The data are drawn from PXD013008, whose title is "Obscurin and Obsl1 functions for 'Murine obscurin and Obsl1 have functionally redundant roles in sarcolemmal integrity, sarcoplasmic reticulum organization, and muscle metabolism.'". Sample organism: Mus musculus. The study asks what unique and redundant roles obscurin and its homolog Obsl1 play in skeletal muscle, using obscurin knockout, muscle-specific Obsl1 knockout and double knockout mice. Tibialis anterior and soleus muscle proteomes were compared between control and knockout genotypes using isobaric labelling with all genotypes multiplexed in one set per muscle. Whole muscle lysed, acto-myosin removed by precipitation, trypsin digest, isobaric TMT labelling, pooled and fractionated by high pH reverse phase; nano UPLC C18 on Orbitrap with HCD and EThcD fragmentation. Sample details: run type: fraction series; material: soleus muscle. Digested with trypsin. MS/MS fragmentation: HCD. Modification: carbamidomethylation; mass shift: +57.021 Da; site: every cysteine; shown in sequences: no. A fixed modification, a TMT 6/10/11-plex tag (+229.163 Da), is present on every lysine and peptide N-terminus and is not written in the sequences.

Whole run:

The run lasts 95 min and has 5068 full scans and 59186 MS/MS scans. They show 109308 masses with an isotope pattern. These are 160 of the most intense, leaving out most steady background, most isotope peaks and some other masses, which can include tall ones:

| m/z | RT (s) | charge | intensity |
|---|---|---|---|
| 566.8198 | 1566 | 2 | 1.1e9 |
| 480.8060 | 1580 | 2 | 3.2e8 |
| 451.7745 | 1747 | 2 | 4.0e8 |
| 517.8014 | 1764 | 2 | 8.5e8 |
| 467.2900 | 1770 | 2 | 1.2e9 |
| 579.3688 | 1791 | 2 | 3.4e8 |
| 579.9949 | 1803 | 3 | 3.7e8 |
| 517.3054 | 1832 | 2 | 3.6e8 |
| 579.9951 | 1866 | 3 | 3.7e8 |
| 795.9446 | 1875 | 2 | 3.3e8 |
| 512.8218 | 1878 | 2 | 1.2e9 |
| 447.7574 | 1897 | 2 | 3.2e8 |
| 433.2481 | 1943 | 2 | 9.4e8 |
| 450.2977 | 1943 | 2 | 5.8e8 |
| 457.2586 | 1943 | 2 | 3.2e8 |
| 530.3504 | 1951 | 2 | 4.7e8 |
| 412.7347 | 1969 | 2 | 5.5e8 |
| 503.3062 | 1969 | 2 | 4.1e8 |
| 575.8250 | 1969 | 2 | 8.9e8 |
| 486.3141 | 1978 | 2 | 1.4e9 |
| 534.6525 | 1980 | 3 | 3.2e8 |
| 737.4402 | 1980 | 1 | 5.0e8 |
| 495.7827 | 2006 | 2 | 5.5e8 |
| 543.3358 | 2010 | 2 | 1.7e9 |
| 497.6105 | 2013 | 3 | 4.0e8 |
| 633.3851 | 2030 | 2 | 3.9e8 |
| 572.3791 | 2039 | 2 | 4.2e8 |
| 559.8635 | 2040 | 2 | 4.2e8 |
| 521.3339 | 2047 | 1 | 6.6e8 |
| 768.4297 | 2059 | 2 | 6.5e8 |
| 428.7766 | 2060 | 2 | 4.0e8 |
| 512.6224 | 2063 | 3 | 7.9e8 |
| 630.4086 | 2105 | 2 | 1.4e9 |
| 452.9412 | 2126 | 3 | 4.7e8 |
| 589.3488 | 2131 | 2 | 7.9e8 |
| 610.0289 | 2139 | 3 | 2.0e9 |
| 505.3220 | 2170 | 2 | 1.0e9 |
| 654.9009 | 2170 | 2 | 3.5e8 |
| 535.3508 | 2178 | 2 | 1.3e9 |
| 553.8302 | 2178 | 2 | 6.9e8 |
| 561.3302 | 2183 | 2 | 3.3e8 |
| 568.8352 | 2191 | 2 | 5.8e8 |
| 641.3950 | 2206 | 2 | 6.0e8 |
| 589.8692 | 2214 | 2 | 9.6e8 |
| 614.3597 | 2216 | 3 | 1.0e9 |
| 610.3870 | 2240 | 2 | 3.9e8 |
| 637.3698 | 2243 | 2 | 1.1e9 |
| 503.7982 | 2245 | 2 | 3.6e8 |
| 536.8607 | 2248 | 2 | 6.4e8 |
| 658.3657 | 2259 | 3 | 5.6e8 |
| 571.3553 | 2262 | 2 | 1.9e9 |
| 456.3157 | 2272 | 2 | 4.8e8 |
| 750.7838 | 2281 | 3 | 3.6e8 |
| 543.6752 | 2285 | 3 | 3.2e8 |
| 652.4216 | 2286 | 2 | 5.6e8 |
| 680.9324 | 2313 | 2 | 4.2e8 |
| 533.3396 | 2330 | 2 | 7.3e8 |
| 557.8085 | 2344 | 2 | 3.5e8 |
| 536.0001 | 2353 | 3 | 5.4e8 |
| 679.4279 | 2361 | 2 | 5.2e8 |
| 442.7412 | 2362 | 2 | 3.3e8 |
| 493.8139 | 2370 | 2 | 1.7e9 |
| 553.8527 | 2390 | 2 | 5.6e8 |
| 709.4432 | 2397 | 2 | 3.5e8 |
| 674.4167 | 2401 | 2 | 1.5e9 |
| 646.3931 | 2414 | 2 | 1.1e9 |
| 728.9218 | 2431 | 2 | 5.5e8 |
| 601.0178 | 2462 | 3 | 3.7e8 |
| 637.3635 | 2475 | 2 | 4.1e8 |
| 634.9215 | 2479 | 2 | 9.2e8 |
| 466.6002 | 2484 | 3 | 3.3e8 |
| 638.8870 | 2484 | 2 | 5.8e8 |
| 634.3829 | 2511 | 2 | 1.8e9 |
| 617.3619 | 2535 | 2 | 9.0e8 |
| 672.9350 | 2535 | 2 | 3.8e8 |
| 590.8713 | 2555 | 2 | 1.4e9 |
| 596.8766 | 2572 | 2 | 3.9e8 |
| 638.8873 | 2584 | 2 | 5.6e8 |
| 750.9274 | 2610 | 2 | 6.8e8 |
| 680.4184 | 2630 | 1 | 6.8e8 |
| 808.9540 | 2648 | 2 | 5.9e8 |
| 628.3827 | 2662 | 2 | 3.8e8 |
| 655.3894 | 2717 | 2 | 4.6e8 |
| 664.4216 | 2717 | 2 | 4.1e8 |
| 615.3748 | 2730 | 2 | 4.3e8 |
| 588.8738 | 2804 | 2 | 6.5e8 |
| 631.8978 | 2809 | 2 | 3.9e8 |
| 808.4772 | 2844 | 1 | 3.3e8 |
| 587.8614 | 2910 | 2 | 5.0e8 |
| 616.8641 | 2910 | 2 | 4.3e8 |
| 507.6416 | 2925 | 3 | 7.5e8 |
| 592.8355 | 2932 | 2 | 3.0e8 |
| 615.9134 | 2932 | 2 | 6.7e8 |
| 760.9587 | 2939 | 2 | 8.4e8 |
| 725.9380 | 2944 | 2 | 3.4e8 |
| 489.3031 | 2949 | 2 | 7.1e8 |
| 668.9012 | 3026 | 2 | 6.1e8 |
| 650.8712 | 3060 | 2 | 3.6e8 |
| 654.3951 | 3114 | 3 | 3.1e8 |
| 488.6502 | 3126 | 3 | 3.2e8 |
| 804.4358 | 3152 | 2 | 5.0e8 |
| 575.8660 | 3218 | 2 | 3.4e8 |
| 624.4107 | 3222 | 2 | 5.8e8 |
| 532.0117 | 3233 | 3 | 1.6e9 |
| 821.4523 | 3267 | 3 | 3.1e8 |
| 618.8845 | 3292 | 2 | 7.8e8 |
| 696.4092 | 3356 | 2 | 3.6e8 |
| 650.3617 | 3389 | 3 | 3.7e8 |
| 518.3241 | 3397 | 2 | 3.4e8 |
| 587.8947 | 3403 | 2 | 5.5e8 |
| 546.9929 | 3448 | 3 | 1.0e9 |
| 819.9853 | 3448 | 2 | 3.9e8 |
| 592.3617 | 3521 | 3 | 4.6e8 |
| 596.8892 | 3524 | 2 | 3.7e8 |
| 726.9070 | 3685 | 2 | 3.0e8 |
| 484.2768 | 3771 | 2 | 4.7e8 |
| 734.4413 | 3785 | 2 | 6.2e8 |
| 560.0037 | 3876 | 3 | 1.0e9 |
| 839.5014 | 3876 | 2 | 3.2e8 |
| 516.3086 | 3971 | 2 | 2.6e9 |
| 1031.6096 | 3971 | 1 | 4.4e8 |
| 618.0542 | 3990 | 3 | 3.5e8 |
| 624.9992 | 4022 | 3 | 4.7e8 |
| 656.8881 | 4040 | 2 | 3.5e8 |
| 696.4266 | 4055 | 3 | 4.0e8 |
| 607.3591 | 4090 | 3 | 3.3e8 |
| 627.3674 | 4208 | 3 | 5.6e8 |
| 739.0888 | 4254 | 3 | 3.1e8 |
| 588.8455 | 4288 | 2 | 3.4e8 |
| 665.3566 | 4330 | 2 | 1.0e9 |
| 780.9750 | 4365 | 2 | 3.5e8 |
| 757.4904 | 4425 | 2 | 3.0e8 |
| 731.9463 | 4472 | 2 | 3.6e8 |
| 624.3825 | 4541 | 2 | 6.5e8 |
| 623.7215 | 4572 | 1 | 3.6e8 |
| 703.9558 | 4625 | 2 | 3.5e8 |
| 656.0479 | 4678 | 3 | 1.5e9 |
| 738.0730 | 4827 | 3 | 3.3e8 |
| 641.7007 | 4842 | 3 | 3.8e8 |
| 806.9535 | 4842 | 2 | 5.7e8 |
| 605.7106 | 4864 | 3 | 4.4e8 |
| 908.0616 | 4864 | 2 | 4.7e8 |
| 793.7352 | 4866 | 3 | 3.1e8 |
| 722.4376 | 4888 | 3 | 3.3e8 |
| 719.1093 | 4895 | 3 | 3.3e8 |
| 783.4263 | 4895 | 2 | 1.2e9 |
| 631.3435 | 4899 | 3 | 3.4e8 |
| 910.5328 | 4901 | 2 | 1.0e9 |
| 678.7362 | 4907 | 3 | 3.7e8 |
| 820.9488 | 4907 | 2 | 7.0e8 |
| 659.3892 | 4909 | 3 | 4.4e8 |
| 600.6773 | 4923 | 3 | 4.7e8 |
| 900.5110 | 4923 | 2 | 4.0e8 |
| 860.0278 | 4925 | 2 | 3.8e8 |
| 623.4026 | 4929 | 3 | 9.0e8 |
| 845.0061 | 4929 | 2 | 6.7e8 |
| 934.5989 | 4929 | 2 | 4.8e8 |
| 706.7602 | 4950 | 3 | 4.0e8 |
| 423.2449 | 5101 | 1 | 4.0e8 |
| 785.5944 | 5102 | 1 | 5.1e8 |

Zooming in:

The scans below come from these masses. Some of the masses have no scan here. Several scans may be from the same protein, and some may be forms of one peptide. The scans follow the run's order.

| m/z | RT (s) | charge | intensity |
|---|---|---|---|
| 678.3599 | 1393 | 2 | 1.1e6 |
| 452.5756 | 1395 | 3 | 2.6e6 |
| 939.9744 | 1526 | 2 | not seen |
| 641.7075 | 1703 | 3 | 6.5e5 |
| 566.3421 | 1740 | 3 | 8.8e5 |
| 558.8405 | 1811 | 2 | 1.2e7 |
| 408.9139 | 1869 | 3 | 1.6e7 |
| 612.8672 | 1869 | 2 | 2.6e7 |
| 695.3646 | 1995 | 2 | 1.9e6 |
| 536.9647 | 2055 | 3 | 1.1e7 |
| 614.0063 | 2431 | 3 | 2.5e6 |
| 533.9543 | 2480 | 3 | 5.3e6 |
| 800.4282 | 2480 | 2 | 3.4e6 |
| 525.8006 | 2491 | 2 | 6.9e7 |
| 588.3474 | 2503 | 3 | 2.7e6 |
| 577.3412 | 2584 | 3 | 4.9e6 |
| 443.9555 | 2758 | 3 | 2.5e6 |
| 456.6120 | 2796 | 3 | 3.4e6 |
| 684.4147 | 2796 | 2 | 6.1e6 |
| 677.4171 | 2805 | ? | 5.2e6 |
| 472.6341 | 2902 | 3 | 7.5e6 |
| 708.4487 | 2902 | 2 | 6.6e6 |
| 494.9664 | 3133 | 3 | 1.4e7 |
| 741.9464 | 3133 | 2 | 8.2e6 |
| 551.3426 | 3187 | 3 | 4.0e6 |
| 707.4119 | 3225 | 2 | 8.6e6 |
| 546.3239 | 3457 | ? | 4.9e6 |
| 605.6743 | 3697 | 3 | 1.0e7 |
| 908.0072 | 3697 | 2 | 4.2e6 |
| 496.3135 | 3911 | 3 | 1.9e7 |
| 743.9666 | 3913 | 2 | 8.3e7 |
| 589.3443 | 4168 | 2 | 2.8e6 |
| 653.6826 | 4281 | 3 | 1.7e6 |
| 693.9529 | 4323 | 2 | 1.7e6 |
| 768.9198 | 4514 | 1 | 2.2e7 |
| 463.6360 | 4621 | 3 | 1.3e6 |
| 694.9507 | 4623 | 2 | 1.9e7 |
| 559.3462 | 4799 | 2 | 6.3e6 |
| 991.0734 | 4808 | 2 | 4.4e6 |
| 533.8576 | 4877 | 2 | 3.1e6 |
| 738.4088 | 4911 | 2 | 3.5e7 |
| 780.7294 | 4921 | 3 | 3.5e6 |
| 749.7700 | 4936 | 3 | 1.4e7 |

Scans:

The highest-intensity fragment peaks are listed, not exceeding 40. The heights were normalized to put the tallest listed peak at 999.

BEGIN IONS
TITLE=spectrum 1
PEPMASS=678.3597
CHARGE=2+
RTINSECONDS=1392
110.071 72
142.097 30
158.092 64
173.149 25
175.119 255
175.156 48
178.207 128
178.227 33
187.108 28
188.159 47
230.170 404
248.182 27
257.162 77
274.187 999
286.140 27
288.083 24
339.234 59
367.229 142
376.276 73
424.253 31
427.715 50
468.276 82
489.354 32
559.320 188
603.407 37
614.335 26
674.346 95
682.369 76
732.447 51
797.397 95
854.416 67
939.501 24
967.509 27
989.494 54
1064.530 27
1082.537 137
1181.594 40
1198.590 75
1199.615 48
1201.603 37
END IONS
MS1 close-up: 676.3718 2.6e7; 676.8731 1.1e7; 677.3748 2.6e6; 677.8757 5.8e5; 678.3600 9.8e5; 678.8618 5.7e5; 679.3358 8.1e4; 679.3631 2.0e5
Interpretation: HTVDDGLDVR
Confidence in the match: very high
Source protein: Cullin-associated NEDD8-dissociated protein 2 (Cand2, Q6ZQ73)
Ions assigned: immonium H 110.07, y1-NH3 158.09, y1 175.12, cleaved tag 230.17, y2-NH3 257.16, y2 274.19, internal DGL 286.14, internal DDG 288.08, a1 339.23, b1 367.23, b6^2 427.72, b2 468.28, y5 559.32, y6 674.35, b4 682.37, b5 797.40, b6 854.42, b7 967.51, y9 989.49, b8-H2O 1064.53, b8 1082.54, b9 1181.59

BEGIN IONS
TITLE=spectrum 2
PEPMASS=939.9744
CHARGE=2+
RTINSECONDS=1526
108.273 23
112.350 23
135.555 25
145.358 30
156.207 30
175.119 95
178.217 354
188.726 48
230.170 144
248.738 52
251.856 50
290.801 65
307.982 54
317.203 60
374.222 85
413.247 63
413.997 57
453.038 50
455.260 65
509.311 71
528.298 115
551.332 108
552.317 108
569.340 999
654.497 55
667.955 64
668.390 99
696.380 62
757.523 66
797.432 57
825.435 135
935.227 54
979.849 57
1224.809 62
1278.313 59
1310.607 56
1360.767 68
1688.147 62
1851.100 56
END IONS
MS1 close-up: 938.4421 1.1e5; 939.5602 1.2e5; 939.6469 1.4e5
Interpretation: SGPGPAEPGSEDPPLSR
Confidence in the match: high
Source protein: Egl nine homolog 1 (Egln1, Q91YE3)
Ions assigned: y1 175.12, cleaved tag 230.17, b1 317.20, b2 374.22, y4-NH3 455.26, b4 528.30, y5-H2O 551.33, y5-NH3 552.32, y5 569.34, a7 797.43, b7 825.44, b12 1310.61

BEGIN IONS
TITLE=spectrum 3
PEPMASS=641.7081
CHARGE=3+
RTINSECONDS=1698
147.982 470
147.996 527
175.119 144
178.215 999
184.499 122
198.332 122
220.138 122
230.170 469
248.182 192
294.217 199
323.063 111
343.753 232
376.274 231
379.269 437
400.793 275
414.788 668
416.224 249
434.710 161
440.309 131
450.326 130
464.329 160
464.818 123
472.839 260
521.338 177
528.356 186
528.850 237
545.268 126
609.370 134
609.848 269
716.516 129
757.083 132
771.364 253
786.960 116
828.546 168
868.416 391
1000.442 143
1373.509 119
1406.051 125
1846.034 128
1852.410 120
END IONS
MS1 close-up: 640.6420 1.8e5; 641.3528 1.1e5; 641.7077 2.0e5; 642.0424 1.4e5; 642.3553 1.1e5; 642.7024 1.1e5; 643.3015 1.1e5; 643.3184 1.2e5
Interpretation: KVAAVQPPEEGPSR
Confidence in the match: very high
Source protein: Eukaryotic translation initiation factor 4B (Eif4b, Q8BGD9)
Ions assigned: y1 175.12, cleaved tag 230.17, b1^2 294.22, b2^2 343.75, b3^2 379.27, b4^2 414.79, y4 416.22, y8^2 434.71, b5^2 464.33, b6^2 528.36, y5 545.27, y7 771.36, y8 868.42

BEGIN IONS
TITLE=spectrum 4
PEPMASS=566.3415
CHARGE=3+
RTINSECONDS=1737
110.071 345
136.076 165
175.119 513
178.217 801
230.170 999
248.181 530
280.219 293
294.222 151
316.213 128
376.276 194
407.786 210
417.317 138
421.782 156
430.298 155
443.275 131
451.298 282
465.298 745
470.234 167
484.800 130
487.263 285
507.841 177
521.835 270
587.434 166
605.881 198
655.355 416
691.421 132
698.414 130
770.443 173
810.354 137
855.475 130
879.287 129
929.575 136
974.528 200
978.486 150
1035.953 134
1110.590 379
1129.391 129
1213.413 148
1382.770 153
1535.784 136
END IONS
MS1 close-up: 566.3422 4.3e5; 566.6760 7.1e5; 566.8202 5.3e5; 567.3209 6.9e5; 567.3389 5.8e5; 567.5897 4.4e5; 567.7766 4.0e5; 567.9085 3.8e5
Interpretation: KPSASLPAPSGAR
Confidence in the match: very high
Source protein: Isoform 3 of Echinoderm microtubule-associated protein-like 1 (Eml1, Q05BC3-3) (or a close relative)
Ions assigned: y1 175.12, cleaved tag 230.17, b1^2 294.22, b4^2 421.78, b5^2 465.30, y5-NH3 470.23, y5 487.26, b6^2 521.84, b1 587.43, b8^2 605.88, y7 655.36, y9 855.48, b5 929.58, y12 1110.59

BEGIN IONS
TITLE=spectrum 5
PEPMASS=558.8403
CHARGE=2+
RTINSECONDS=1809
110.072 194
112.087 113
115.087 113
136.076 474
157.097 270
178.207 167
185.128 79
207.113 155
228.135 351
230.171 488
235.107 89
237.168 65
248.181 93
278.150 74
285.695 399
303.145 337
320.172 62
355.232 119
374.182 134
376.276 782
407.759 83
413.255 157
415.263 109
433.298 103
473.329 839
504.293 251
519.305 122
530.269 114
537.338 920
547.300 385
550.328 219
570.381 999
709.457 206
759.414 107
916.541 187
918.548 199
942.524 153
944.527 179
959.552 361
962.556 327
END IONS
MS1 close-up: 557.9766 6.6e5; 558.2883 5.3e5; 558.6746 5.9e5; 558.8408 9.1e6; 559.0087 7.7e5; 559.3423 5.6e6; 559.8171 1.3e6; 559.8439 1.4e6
Interpretation: none found

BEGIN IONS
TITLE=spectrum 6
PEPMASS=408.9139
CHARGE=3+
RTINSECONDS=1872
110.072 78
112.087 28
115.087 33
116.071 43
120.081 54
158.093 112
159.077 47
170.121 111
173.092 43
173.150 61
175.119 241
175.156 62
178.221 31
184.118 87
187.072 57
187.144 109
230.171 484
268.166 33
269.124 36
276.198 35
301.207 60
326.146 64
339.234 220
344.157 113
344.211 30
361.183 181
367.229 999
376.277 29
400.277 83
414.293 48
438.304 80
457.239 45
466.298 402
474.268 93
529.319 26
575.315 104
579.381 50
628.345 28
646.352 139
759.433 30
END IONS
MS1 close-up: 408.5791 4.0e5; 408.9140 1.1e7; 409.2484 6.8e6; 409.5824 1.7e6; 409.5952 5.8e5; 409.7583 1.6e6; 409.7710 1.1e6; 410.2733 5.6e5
Interpretation: HVLATLGER
Confidence in the match: very high
Source protein: Myosin light chain 3 (Myl3, P09542)
Ions assigned: immonium H 110.07, immonium R-NH3 112.09, y1-NH3 158.09, internal GE-CO 159.08, internal AT 173.09, y1 175.12, b1^2 184.12, internal GE 187.07, cleaved tag 230.17, a1 339.23, y3-NH3 344.16, y3 361.18, b1 367.23, a2 438.30, y4-NH3 457.24, b2 466.30, y4 474.27, y5 575.32, b3 579.38, y6-H2O 628.35, y6 646.35, y7 759.43

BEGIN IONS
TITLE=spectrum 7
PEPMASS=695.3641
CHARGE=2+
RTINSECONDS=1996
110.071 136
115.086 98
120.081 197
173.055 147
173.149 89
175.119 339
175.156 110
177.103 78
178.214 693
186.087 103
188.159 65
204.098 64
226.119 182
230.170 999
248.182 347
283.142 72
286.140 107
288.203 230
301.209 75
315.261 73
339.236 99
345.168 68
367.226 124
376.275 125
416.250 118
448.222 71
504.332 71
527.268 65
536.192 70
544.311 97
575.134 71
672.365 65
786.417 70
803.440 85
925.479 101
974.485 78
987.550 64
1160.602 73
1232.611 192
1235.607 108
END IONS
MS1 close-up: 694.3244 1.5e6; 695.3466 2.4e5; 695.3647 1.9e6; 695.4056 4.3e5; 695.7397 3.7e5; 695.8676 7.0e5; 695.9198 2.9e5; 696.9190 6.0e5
Interpretation: WQQGGRPQGF
Confidence in the match: moderate
Source protein: Polyadenylate-binding protein (Pabpc4, Q6PHQ9), if the peptide is right
Ions assigned: immonium F 120.08, cleaved tag 230.17, b1 416.25, y4 448.22, b2 544.31, b3 672.37, b5 786.42, b6-NH3 925.48, y9 974.49

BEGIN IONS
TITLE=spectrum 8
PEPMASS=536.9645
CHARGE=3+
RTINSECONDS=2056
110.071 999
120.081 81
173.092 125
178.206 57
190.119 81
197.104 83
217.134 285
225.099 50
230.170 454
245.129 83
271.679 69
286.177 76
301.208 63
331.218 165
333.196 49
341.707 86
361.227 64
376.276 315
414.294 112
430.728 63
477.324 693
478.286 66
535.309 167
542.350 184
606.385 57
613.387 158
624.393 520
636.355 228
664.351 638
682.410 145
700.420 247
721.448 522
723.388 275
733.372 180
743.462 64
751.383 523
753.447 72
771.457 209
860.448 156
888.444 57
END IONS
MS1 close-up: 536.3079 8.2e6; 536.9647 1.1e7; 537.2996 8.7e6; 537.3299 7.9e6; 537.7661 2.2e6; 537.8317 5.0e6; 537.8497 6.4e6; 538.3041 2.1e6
Interpretation: TFGESHPFTK
Confidence in the match: very high
Source protein: Leukotriene A-4 hydrolase (Lta4h, P24527)
Ions assigned: immonium H 110.07, immonium F 120.08, internal SH-CO 197.10, internal PF-CO 217.13, internal SH 225.10, cleaved tag 230.17, internal PF 245.13, b1 331.22, y4^2 361.23, y1 376.28, y2 477.32, b2 478.29, b3 535.31, y3-H2O 606.39, y3 624.39, a4 636.36, b4 664.35, y4 721.45, a5 723.39, b5-H2O 733.37, b5 751.38, a6 860.45, b6 888.44

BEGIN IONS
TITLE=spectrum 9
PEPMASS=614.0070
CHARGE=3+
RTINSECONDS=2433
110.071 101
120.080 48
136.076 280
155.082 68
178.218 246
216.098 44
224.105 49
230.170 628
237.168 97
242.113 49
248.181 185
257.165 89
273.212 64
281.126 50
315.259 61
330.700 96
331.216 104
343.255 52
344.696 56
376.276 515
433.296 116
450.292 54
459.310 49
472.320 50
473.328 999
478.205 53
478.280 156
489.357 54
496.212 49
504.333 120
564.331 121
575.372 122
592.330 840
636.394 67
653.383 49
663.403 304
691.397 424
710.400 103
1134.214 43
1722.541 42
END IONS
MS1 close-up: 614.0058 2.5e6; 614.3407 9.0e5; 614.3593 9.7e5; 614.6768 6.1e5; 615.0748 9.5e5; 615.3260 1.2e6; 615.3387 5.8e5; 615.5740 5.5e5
Interpretation: TFNVPGSGNTYPK
Confidence in the match: very high
Source protein: PAT complex subunit CCDC47 (Ccdc47, Q9D024)
Ions assigned: immonium F 120.08, immonium Y 136.08, internal PG 155.08, internal NT 216.10, internal PGS-H2O 224.11, cleaved tag 230.17, y2^2 237.17, internal PGS 242.11, b1 331.22, y1 376.28, a2 450.29, y2 473.33, a3 564.33, b3 592.33, y3 636.39, a4 663.40, b4 691.40

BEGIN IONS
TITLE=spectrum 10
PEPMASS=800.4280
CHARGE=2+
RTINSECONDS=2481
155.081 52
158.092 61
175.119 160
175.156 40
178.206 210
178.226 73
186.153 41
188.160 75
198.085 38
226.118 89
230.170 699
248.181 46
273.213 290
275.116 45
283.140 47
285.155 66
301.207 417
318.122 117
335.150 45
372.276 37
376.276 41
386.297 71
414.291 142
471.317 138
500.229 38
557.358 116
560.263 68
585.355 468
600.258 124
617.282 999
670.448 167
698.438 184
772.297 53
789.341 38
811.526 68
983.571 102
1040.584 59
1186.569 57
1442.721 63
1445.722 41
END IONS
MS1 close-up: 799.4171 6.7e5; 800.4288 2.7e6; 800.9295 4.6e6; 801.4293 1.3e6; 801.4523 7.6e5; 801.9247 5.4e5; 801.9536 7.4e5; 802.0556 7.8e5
Interpretation: ALGNIIGDGPQCR
Confidence in the match: very high
Source protein: Importin subunit alpha-4 (Kpna3, O35344) (or a close relative)
Ions assigned: internal GP 155.08, y1-NH3 158.09, y1 175.12, internal PQ 226.12, cleaved tag 230.17, a1 273.21, internal GPQ 283.14, internal LGN 285.16, b1 301.21, y2-NH3 318.12, y2 335.15, a2 386.30, b2 414.29, b3 471.32, a4 557.36, y4 560.26, b4 585.36, y5-NH3 600.26, y5 617.28, a5 670.45, b5 698.44, y7-NH3 772.30, y7 789.34, b6 811.53, b8 983.57, b9 1040.58, y11 1186.57

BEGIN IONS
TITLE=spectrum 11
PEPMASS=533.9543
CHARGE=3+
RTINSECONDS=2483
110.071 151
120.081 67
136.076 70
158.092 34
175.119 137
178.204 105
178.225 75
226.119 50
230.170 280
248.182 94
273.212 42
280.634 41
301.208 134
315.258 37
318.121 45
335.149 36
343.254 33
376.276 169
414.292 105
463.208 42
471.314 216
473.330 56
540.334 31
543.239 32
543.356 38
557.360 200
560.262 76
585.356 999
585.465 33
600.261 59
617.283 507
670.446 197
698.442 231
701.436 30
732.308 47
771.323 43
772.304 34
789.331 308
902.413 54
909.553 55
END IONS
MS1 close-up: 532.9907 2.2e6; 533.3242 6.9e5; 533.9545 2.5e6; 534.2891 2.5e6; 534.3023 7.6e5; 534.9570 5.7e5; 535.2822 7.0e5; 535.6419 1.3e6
Same neutral mass as scan 10, at another charge and at about the same time. The peaks in common include that scan's b3, b4, b5, y1, y2, y4, y5 and y7.
Interpretation: ALGNIIGDGPQCR
Confidence in the match: very high
Source protein: Importin subunit alpha-4 (Kpna3, O35344) (or a close relative)
Ions assigned: y1-NH3 158.09, y1 175.12, internal PQ 226.12, cleaved tag 230.17, a1 273.21, y4^2 280.63, b1 301.21, y2-NH3 318.12, y2 335.15, b2 414.29, y3 463.21, b3 471.31, y4-NH3 543.24, a4 557.36, y4 560.26, b4 585.36, y5-NH3 600.26, y5 617.28, a5 670.45, b5 698.44, y6 732.31, y7-H2O 771.32, y7-NH3 772.30, y7 789.33, y8 902.41

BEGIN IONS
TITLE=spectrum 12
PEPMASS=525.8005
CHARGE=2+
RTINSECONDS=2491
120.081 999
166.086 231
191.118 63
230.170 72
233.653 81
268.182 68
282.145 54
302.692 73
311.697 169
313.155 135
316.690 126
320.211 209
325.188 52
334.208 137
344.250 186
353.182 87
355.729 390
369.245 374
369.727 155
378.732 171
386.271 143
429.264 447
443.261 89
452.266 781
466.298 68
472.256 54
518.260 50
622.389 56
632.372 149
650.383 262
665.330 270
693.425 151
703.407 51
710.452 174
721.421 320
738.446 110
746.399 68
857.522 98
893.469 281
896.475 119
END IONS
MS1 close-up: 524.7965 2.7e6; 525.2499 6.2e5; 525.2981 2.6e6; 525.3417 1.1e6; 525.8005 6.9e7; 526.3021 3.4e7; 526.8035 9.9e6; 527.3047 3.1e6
Interpretation: RPPSAFF
Confidence in the match: high
Source protein: High mobility group protein B1 (Hmgb1, P63158) (or a close relative)
Ions assigned: immonium F 120.08, y1 166.09, cleaved tag 230.17, internal PPS 282.15, y2 313.16, b4^2 334.21, internal PPSA 353.18, b5^2 369.73, b1 386.27, b6^2 443.26, b2-NH3 466.30, b4-NH3 650.38, y6 665.33, a5 710.45, b5-NH3 721.42, b5 738.45

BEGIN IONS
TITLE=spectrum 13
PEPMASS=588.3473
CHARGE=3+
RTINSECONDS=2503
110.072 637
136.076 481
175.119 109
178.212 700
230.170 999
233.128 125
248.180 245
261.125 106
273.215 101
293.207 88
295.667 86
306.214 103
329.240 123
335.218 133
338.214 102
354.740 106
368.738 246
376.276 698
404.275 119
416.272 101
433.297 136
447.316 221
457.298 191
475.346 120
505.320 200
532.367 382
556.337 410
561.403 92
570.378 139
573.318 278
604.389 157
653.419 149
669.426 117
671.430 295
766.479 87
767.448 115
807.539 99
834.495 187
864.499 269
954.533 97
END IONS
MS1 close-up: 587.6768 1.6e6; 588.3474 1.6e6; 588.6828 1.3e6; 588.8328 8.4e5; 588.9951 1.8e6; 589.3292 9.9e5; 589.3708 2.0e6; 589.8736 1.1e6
Interpretation: VQLTYYPHGVK
Confidence in the match: very high
Source protein: Inositol hexakisphosphate and diphosphoinositol-pentakisphosphate kinase 1 (Ppip5k1, A2ARP1)
Ions assigned: immonium H 110.07, immonium Y 136.08, cleaved tag 230.17, internal YP-CO 233.13, internal YP 261.13, b1 329.24, y4^2 335.22, y1 376.28, b2 457.30, y2 475.35, y3 532.37, b3 570.38, b4-H2O 653.42, y4 669.43, b4 671.43, y5 766.48, b5 834.50

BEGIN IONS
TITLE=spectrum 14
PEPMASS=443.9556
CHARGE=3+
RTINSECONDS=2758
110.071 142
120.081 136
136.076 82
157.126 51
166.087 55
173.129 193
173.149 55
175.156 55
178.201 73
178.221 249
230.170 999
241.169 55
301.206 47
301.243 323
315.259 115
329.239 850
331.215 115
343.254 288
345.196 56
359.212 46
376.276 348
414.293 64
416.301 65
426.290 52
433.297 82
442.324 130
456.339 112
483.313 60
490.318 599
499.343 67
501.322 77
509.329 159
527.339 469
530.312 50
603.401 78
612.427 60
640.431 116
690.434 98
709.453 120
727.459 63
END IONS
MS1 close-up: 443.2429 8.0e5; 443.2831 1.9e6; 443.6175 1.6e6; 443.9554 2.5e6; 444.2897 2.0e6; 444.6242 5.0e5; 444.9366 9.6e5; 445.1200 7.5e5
Interpretation: VPTISINK
Confidence in the match: very high
Source protein: Adenylyl cyclase-associated protein 2 (Cap2, Q9CYT6) (or a close relative)
Ions assigned: cleaved tag 230.17, a1 301.24, b1 329.24, y1 376.28, b2 426.29, y2 490.32, a3 499.34, y7^2 501.32, b3-H2O 509.33, b3 527.34, y3 603.40, a4 612.43, b4 640.43, y4 690.43, b5-H2O 709.45, b5 727.46

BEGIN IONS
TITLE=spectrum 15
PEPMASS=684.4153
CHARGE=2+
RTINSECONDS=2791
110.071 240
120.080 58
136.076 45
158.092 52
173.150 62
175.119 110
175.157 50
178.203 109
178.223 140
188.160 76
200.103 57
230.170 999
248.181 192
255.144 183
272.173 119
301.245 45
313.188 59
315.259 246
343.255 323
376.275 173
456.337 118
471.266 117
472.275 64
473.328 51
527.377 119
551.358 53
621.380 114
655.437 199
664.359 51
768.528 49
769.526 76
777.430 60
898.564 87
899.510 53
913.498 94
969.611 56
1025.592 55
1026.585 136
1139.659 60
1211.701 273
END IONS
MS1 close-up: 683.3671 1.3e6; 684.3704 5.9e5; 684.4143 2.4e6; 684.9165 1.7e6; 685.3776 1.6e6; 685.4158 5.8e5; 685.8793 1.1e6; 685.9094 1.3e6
Interpretation: LLAQIEAQPR
Confidence in the match: very high
Source protein: Cullin-associated NEDD8-dissociated protein 2 (Cand2, Q6ZQ73)
Ions assigned: y1-NH3 158.09, y1 175.12, cleaved tag 230.17, y2-NH3 255.14, y2 272.17, internal LAQ 313.19, a1 315.26, b1 343.26, b2 456.34, y4 471.27, b3 527.38, b4 655.44, b5 768.53, y9 1025.59

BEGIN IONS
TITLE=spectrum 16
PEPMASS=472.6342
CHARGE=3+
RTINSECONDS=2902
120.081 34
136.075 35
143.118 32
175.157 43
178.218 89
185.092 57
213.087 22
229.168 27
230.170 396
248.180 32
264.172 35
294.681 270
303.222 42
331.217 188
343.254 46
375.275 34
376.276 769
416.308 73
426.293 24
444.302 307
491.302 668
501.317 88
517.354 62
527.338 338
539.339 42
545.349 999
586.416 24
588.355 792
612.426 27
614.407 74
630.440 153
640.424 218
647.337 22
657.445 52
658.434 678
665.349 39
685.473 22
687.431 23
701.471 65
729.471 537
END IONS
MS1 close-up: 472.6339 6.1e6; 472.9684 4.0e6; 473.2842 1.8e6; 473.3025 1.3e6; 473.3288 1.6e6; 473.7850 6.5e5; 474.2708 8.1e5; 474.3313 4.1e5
Interpretation: TITIAVPDK
Confidence in the match: very high
Source protein: Lysosome-associated membrane glycoprotein 2 (Lamp2, P17047)
Ions assigned: internal PD-CO 185.09, internal PD 213.09, cleaved tag 230.17, y3^2 294.68, a1 303.22, b1 331.22, y1 376.28, a2 416.31, b2-H2O 426.29, b2 444.30, y2 491.30, a3 517.35, b3-H2O 527.34, b3 545.35, y3 588.36, a4 630.44, b4-H2O 640.42, b4 658.43, y4 687.43, a5 701.47, b5 729.47

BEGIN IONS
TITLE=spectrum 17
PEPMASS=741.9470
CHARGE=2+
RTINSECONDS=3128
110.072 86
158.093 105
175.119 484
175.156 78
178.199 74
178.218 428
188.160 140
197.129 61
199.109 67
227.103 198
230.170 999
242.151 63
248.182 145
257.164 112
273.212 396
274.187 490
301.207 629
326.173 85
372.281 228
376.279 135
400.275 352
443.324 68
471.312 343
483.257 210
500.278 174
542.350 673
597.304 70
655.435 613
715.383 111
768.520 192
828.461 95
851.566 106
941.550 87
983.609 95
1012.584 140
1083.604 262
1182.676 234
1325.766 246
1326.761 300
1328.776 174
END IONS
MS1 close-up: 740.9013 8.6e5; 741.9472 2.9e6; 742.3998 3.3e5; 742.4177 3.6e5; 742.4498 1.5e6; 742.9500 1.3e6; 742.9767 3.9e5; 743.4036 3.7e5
Interpretation: AVAALLTNPEVR
Confidence in the match: very high
Source protein: Cullin-associated NEDD8-dissociated protein 2 (Cand2, Q6ZQ73)
Ions assigned: y1-NH3 158.09, y1 175.12, internal PE-CO 199.11, internal PE 227.10, cleaved tag 230.17, internal VAA 242.15, y2-NH3 257.16, a1 273.21, y2 274.19, b1 301.21, internal PEV 326.17, a2 372.28, b2 400.28, a3 443.32, b3 471.31, y4-NH3 483.26, y4 500.28, b4 542.35, y5-NH3 597.30, b5 655.44, b6 768.52, y7 828.46, b7-H2O 851.57, y8 941.55, b8 983.61, y9 1012.58, y10 1083.60, y11 1182.68

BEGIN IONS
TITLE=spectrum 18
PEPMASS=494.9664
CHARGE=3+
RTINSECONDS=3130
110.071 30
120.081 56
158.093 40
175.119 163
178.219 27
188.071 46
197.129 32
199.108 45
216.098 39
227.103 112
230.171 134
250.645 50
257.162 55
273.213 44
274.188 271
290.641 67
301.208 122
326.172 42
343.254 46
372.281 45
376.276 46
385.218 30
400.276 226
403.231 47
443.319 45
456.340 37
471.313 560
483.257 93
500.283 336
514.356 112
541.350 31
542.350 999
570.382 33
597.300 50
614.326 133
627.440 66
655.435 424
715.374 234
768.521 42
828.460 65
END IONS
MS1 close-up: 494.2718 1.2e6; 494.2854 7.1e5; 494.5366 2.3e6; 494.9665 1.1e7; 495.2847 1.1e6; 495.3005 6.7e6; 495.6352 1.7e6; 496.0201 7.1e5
Same neutral mass as scan 17, at another charge and at about the same time. Shared peaks include scan 17's b3, b4, b5, b6, y1, y2, y4 and y7.
Interpretation: AVAALLTNPEVR
Confidence in the match: very high
Source protein: Cullin-associated NEDD8-dissociated protein 2 (Cand2, Q6ZQ73)
Ions assigned: y1-NH3 158.09, y1 175.12, internal PE-CO 199.11, internal TN 216.10, internal PE 227.10, cleaved tag 230.17, y4^2 250.65, y2-NH3 257.16, a1 273.21, y2 274.19, b1 301.21, internal PEV 326.17, a2 372.28, y3-H2O 385.22, b2 400.28, y3 403.23, a3 443.32, b3 471.31, y4-NH3 483.26, y4 500.28, a4 514.36, b4 542.35, y5-NH3 597.30, y5 614.33, a5 627.44, b5 655.44, y6 715.37, b6 768.52, y7 828.46

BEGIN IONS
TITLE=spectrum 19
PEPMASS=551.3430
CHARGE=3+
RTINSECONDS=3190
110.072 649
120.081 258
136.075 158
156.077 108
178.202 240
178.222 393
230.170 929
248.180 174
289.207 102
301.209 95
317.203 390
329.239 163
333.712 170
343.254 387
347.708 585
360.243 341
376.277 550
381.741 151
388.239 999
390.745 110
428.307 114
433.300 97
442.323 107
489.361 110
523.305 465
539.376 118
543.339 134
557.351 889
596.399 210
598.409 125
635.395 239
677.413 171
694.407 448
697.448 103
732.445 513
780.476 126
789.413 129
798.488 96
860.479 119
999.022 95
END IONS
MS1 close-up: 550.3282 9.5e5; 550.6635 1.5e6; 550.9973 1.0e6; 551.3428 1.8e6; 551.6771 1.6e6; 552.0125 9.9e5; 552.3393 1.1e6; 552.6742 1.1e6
Interpretation: VLDHLIPGTTK
Confidence in the match: very high
Source protein: Mitochondrial inner membrane protein Mpv17 (Mpv17, P19258)
Ions assigned: immonium H 110.07, cleaved tag 230.17, b1 329.24, b4^2 347.71, y1 376.28, b2 442.32, b3 557.35, y4 635.40, b4 694.41, y5 732.45

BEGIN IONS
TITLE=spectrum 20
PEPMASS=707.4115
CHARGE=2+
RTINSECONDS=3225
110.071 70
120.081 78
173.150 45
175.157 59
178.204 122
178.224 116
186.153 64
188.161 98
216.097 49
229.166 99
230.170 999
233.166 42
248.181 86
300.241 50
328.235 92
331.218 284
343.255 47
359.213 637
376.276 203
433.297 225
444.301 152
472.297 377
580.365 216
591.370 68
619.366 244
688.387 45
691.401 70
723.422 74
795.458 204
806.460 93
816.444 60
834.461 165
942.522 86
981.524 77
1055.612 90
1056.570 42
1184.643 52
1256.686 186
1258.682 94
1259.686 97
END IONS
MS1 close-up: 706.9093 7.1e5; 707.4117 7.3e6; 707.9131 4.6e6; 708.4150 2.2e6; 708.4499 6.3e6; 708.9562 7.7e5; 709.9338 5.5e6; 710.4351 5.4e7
Interpretation: ELFSQFGK
Confidence in the match: very high
Source protein: Polyadenylate-binding protein (Pabpc4, Q6PHQ9)
Ions assigned: immonium F 120.08, internal SQ 216.10, cleaved tag 230.17, a1 331.22, b1 359.21, y1 376.28, y2 433.30, a2 444.30, b2 472.30, y3 580.37, a3 591.37, b3 619.37, b4-H2O 688.39, y4-NH3 691.40, y5 795.46, a5 806.46, b5-H2O 816.44, b5 834.46, y6 942.52, b6 981.52, y7 1055.61

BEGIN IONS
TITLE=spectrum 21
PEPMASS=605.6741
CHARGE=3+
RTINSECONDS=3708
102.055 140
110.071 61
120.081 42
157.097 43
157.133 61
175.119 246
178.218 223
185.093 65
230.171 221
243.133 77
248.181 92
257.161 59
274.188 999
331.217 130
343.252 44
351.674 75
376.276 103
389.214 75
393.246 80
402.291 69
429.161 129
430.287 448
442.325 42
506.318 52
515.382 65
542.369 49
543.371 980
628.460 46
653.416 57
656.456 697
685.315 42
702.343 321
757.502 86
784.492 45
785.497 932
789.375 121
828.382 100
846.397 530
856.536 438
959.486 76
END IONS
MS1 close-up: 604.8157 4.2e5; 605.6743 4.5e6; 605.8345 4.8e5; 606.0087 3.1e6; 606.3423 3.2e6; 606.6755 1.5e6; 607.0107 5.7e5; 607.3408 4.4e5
Interpretation: TVLLEALGSPSEDVR
Confidence in the match: very high
Source protein: Cullin-associated NEDD8-dissociated protein 2 (Cand2, Q6ZQ73)
Ions assigned: immonium E 102.06, internal SP-CO 157.10, y1 175.12, internal SP 185.09, cleaved tag 230.17, internal LE 243.13, y2-NH3 257.16, y2 274.19, b1 331.22, y6^2 351.67, y3 389.21, a2 402.29, internal PSED 429.16, b2 430.29, b3 543.37, a4 628.46, b4 656.46, y6-NH3 685.32, y6 702.34, a5 757.50, b5 785.50, y7 789.38, y8-H2O 828.38, y8 846.40, b6 856.54, y9 959.49

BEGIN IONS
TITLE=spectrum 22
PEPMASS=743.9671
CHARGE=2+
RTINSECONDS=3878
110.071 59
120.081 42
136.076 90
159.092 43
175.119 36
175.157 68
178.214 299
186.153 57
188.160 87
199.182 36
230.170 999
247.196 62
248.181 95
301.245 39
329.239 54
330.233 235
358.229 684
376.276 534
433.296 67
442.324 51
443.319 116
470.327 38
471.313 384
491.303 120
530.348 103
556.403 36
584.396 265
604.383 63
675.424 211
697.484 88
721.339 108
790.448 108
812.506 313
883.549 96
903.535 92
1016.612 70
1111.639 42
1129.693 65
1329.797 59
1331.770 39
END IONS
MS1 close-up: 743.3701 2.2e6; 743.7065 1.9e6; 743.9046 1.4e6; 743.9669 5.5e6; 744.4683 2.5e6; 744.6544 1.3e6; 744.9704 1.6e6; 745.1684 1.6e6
Interpretation: QLLADLIDK
Confidence in the match: very high
Source protein: Plexin-A4 (Plxna4, Q80UG2)
Ions assigned: cleaved tag 230.17, a1 330.23, b1 358.23, y1 376.28, a2 443.32, b2 471.31, y2 491.30, a3 556.40, b3 584.40, y3 604.38, b6 883.55, y6 903.54, y7 1016.61, b8 1111.64, y8 1129.69

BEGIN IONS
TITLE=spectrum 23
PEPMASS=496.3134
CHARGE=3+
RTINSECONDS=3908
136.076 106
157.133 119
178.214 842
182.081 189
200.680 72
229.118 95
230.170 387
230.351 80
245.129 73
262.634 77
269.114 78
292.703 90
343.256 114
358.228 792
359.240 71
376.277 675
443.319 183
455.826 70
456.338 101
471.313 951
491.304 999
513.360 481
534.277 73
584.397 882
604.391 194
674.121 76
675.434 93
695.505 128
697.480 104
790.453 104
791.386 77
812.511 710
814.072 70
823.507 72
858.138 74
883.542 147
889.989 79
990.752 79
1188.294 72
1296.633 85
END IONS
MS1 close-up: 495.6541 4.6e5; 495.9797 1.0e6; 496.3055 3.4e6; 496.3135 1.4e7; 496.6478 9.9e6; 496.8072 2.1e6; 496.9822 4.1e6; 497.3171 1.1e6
Same neutral mass as scan 22, at another charge and at about the same time. Recurring here: scan 22's b1, b2, b3, b6, y1, y2 and y3.
Interpretation: QLLADLIDK
Confidence in the match: very high
Source protein: Plexin-A4 (Plxna4, Q80UG2)
Ions assigned: internal DL 229.12, cleaved tag 230.17, b1 358.23, y4^2 359.24, y1 376.28, a2 443.32, b2 471.31, y2 491.30, b3 584.40, y3 604.39, b6 883.54

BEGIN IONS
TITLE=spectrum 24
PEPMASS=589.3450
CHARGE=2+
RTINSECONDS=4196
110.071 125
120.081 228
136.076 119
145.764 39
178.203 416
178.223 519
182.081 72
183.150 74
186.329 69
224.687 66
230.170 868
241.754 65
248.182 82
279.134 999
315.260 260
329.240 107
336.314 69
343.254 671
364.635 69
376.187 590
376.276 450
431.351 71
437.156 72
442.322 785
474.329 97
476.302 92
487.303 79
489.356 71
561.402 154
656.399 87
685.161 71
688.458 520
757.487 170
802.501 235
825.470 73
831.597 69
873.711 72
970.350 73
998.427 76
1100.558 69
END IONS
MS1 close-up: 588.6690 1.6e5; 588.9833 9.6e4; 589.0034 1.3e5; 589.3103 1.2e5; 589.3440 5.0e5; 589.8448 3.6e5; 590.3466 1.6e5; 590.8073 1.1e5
Interpretation: LVFVNPPY
Confidence in the match: very high
Source protein: Cullin-associated NEDD8-dissociated protein 2 (Cand2, Q6ZQ73)
Ions assigned: immonium F 120.08, immonium Y 136.08, y1 182.08, cleaved tag 230.17, y2 279.13, a1 315.26, b1 343.25, y3 376.19, b2 442.32, b4 688.46, b5 802.50

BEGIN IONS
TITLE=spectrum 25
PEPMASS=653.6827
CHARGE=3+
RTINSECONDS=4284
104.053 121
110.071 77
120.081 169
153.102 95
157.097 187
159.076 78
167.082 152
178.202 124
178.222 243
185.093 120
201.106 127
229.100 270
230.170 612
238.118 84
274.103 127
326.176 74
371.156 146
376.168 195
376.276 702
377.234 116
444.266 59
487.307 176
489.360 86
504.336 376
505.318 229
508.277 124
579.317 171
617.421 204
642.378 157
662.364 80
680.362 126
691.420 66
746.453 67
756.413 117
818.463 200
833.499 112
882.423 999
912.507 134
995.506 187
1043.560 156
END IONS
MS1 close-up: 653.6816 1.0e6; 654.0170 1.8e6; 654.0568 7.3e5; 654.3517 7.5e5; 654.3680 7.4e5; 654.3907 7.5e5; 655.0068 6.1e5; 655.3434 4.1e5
Interpretation: FMATSDLMSELQK
Confidence in the match: very high
Source protein: Cullin-associated NEDD8-dissociated protein 2 (Cand2, Q6ZQ73)
Ions assigned: immonium M 104.05, immonium F 120.08, cleaved tag 230.17, y1 376.28, b1 377.23, y2-NH3 487.31, y2 504.34, b2 508.28, b3 579.32, y3 617.42, b4-H2O 662.36, b4 680.36, y4 746.45, y5 833.50, b6 882.42, b7 995.51

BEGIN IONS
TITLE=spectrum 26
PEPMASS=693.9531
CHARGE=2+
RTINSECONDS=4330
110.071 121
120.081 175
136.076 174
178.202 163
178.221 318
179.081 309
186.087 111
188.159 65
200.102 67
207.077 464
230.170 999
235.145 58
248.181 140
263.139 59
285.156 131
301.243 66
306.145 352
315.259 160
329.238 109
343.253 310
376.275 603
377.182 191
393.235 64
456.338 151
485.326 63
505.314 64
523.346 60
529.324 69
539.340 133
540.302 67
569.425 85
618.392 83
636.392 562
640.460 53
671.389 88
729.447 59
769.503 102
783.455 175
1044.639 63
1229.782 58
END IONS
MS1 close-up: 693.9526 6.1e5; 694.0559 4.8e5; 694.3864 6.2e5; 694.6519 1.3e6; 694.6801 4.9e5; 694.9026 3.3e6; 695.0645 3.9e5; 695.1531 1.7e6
Interpretation: LLLAELEK
Confidence in the match: very high
Source protein: Inositol hexakisphosphate and diphosphoinositol-pentakisphosphate kinase 1 (Ppip5k1, A2ARP1)
Ions assigned: cleaved tag 230.17, a1 315.26, b1 343.25, y1 376.28, b2 456.34, y2 505.31, b3 569.43, y3 618.39, b4 640.46, y4-H2O 729.45, b5 769.50, y7 1044.64

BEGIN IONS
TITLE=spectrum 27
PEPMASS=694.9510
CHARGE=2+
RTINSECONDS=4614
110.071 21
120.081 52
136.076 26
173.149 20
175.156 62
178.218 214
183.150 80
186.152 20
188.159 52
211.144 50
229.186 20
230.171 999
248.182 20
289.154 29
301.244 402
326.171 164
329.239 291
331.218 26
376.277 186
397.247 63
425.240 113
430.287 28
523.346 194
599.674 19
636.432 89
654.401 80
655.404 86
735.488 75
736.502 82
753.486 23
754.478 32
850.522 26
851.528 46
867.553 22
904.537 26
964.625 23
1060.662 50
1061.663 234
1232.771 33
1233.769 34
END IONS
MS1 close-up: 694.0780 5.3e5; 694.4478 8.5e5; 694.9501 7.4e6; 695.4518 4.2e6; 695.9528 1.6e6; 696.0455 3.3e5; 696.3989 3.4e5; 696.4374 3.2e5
Interpretation: VPLDVIFK
Confidence in the match: very high
Source protein: Lysosome-associated membrane glycoprotein 2 (Lamp2, P17047)
Ions assigned: immonium F 120.08, cleaved tag 230.17, a1 301.24, internal PLD 326.17, b1 329.24, y1 376.28, internal PLDV 425.24, y2 523.35, y3 636.43, b4 654.40, y4 735.49, b5 753.49, y5 850.52, y7 1060.66

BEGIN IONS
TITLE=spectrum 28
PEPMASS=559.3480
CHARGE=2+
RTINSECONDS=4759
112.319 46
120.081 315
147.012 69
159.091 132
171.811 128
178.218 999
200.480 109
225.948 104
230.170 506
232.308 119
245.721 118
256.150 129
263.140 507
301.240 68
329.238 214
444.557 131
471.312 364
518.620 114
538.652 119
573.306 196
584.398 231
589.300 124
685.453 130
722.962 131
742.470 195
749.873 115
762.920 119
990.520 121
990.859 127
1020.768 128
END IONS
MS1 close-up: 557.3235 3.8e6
Interpretation: unidentified

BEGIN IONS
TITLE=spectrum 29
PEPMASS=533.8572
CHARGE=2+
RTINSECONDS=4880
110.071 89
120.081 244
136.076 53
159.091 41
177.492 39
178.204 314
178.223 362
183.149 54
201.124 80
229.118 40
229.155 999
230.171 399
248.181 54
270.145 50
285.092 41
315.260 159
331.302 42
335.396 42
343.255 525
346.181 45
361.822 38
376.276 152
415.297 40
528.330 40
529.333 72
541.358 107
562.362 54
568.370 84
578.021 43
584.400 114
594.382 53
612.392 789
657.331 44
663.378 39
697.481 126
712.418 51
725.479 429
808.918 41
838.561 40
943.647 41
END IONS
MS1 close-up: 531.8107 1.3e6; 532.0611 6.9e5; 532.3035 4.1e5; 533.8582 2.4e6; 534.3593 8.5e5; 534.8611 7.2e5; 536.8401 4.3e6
Interpretation: LPTAIIPL
Confidence in the match: high
Source protein: Leucyl-cystinyl aminopeptidase (Lnpep, Q8C129)
Ions assigned: y2 229.16, cleaved tag 230.17, internal PTA 270.15, a1 315.26, b1 343.26, b3 541.36, a4 584.40, b4-H2O 594.38, b4 612.39, a5 697.48, b5 725.48, b6 838.56

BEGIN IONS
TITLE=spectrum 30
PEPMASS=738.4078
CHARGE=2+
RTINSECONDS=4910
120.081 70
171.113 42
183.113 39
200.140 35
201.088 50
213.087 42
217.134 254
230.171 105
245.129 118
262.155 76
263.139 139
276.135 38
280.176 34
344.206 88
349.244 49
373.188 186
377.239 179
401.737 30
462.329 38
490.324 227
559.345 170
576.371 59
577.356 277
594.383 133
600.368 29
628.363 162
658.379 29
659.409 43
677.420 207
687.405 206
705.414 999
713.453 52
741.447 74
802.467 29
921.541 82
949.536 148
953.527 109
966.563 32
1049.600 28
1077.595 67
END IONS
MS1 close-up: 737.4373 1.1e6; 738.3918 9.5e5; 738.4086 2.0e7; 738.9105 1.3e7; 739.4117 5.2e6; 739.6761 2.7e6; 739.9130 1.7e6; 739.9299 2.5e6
Interpretation: VGAGNLPDFLPF
Confidence in the match: moderate
Source protein: Cullin-associated NEDD8-dissociated protein 2 (Cand2, Q6ZQ73), if the peptide is right
Ions assigned: immonium F 120.08, cleaved tag 230.17, y2-H2O 245.13, y2 263.14, a5 600.37, b5 628.36, a6 713.45, b6 741.45, b8 953.53

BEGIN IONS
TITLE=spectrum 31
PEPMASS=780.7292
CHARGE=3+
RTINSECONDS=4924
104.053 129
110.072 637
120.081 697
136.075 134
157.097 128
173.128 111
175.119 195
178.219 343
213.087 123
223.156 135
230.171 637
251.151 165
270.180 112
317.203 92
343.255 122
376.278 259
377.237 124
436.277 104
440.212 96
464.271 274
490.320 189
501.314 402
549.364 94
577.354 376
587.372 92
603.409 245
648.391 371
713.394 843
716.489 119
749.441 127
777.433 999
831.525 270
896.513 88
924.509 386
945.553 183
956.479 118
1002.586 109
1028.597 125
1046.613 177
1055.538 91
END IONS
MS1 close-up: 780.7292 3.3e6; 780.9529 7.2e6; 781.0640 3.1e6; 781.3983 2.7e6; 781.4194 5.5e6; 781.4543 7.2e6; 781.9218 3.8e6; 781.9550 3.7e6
Interpretation: SFIAEFMESLQDPDLNVR
Confidence in the match: very high
Source protein: Cullin-associated NEDD8-dissociated protein 2 (Cand2, Q6ZQ73)
Ions assigned: immonium M 104.05, immonium F 120.08, y1 175.12, internal DP 213.09, cleaved tag 230.17, b1 317.20, a2 436.28, internal PDLN 440.21, b2 464.27, y4 501.31, a3 549.36, b3 577.35, b4 648.39, y6 713.39, a5 749.44, b5 777.43, a6 896.51, b6 924.51, y8 956.48, b7 1055.54

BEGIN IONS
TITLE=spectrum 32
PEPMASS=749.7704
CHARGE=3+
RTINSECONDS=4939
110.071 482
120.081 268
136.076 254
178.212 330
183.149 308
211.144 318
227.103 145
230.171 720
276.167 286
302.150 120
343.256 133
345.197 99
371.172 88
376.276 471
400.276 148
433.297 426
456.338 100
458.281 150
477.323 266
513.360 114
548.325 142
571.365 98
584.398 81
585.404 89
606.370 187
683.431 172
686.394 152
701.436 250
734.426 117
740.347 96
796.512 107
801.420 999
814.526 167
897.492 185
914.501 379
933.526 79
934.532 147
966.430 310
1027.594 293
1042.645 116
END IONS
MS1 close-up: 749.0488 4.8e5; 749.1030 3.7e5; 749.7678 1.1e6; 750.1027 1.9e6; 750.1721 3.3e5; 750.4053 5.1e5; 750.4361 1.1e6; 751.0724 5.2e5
Interpretation: DLLDDILPLLYQETK
Confidence in the match: very high
Source protein: Cullin-associated NEDD8-dissociated protein 2 (Cand2, Q6ZQ73)
Ions assigned: immonium Y 136.08, cleaved tag 230.17, b1 345.20, y1 376.28, b2 458.28, y2 477.32, b3 571.37, y3 606.37, b4 686.39, y4 734.43, b5 801.42, y5 897.49, b6 914.50, b7 1027.59

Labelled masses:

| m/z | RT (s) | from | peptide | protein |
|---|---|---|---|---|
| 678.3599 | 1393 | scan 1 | HTVDDGLDVR | Cand2 |
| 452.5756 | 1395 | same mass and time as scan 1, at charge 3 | HTVDDGLDVR | Cand2 |
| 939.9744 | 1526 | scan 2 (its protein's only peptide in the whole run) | SGPGPAEPGSEDPPLSR | Egln1 (rests on one peptide) |
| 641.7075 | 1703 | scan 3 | KVAAVQPPEEGPSR | Eif4b |
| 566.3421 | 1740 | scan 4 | KPSASLPAPSGAR | Eml1 (or a close relative) |
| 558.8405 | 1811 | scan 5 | unknown | - |
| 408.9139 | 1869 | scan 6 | HVLATLGER | Myl3 |
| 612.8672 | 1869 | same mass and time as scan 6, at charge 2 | HVLATLGER | Myl3 |
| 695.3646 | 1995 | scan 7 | WQQGGRPQGF (uncertain) | Pabpc4, if the peptide is right |
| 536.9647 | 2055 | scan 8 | TFGESHPFTK | Lta4h |
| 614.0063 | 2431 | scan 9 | TFNVPGSGNTYPK | Ccdc47 |
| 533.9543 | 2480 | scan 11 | ALGNIIGDGPQCR | Kpna3 (or a close relative) |
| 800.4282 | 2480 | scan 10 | ALGNIIGDGPQCR | Kpna3 (or a close relative) |
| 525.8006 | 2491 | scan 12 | RPPSAFF | Hmgb1 (or a close relative) |
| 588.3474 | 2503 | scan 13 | VQLTYYPHGVK | Ppip5k1 |
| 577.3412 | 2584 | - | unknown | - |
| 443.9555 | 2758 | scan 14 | VPTISINK | Cap2 (or a close relative) |
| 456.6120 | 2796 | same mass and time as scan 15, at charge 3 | LLAQIEAQPR | Cand2 |
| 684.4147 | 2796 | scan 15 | LLAQIEAQPR | Cand2 |
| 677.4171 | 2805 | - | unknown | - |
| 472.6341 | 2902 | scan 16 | TITIAVPDK | Lamp2 |
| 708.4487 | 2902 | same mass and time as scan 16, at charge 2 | TITIAVPDK | Lamp2 |
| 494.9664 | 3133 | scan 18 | AVAALLTNPEVR | Cand2 |
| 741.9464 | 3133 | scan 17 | AVAALLTNPEVR | Cand2 |
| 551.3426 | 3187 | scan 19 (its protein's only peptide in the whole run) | VLDHLIPGTTK | Mpv17 (rests on one peptide) |
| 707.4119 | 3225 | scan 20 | ELFSQFGK | Pabpc4 |
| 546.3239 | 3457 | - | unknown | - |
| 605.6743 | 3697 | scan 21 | TVLLEALGSPSEDVR | Cand2 |
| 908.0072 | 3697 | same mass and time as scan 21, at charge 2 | TVLLEALGSPSEDVR | Cand2 |
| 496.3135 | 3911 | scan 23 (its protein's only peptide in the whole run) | QLLADLIDK | Plxna4 (rests on one peptide) |
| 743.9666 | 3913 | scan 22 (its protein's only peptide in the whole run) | QLLADLIDK | Plxna4 (rests on one peptide) |
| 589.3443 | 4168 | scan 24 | LVFVNPPY | Cand2 |
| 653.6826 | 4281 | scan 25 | FMATSDLMSELQK | Cand2 |
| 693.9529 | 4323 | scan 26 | LLLAELEK | Ppip5k1 |
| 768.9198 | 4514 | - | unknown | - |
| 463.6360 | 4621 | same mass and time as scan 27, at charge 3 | VPLDVIFK | Lamp2 |
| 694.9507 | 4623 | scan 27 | VPLDVIFK | Lamp2 |
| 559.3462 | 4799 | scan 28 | unknown | - |
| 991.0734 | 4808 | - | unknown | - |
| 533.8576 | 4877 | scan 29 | LPTAIIPL | Lnpep |
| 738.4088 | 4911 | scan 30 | VGAGNLPDFLPF (uncertain) | Cand2, if the peptide is right |
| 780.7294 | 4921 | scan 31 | SFIAEFMESLQDPDLNVR | Cand2 |
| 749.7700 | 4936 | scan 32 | DLLDDILPLLYQETK | Cand2 |

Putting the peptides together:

- Scans 1, 15, 17, 18, 21, 24, 25, 31 and 32: 8 peptides of Cullin-associated NEDD8-dissociated protein 2 (Cand2, Q6ZQ73). These scans cover residues 24-36, 863-877, 899-908, 962-969, 1010-1027, 1047-1061, 1077-1086 and 1183-1194 of its 1235 residues. Scan 30 may belong here too.
- Scans 13 and 26: 2 peptides of Inositol hexakisphosphate and diphosphoinositol-pentakisphosphate kinase 1 (Ppip5k1, A2ARP1). These scans cover residues 450-457 and 490-500 of its 1436 residues.
- Scans 16 and 27: 2 peptides of Lysosome-associated membrane glycoprotein 2 (Lamp2, P17047). These scans cover residues 59-67 and 141-148 of its 415 residues.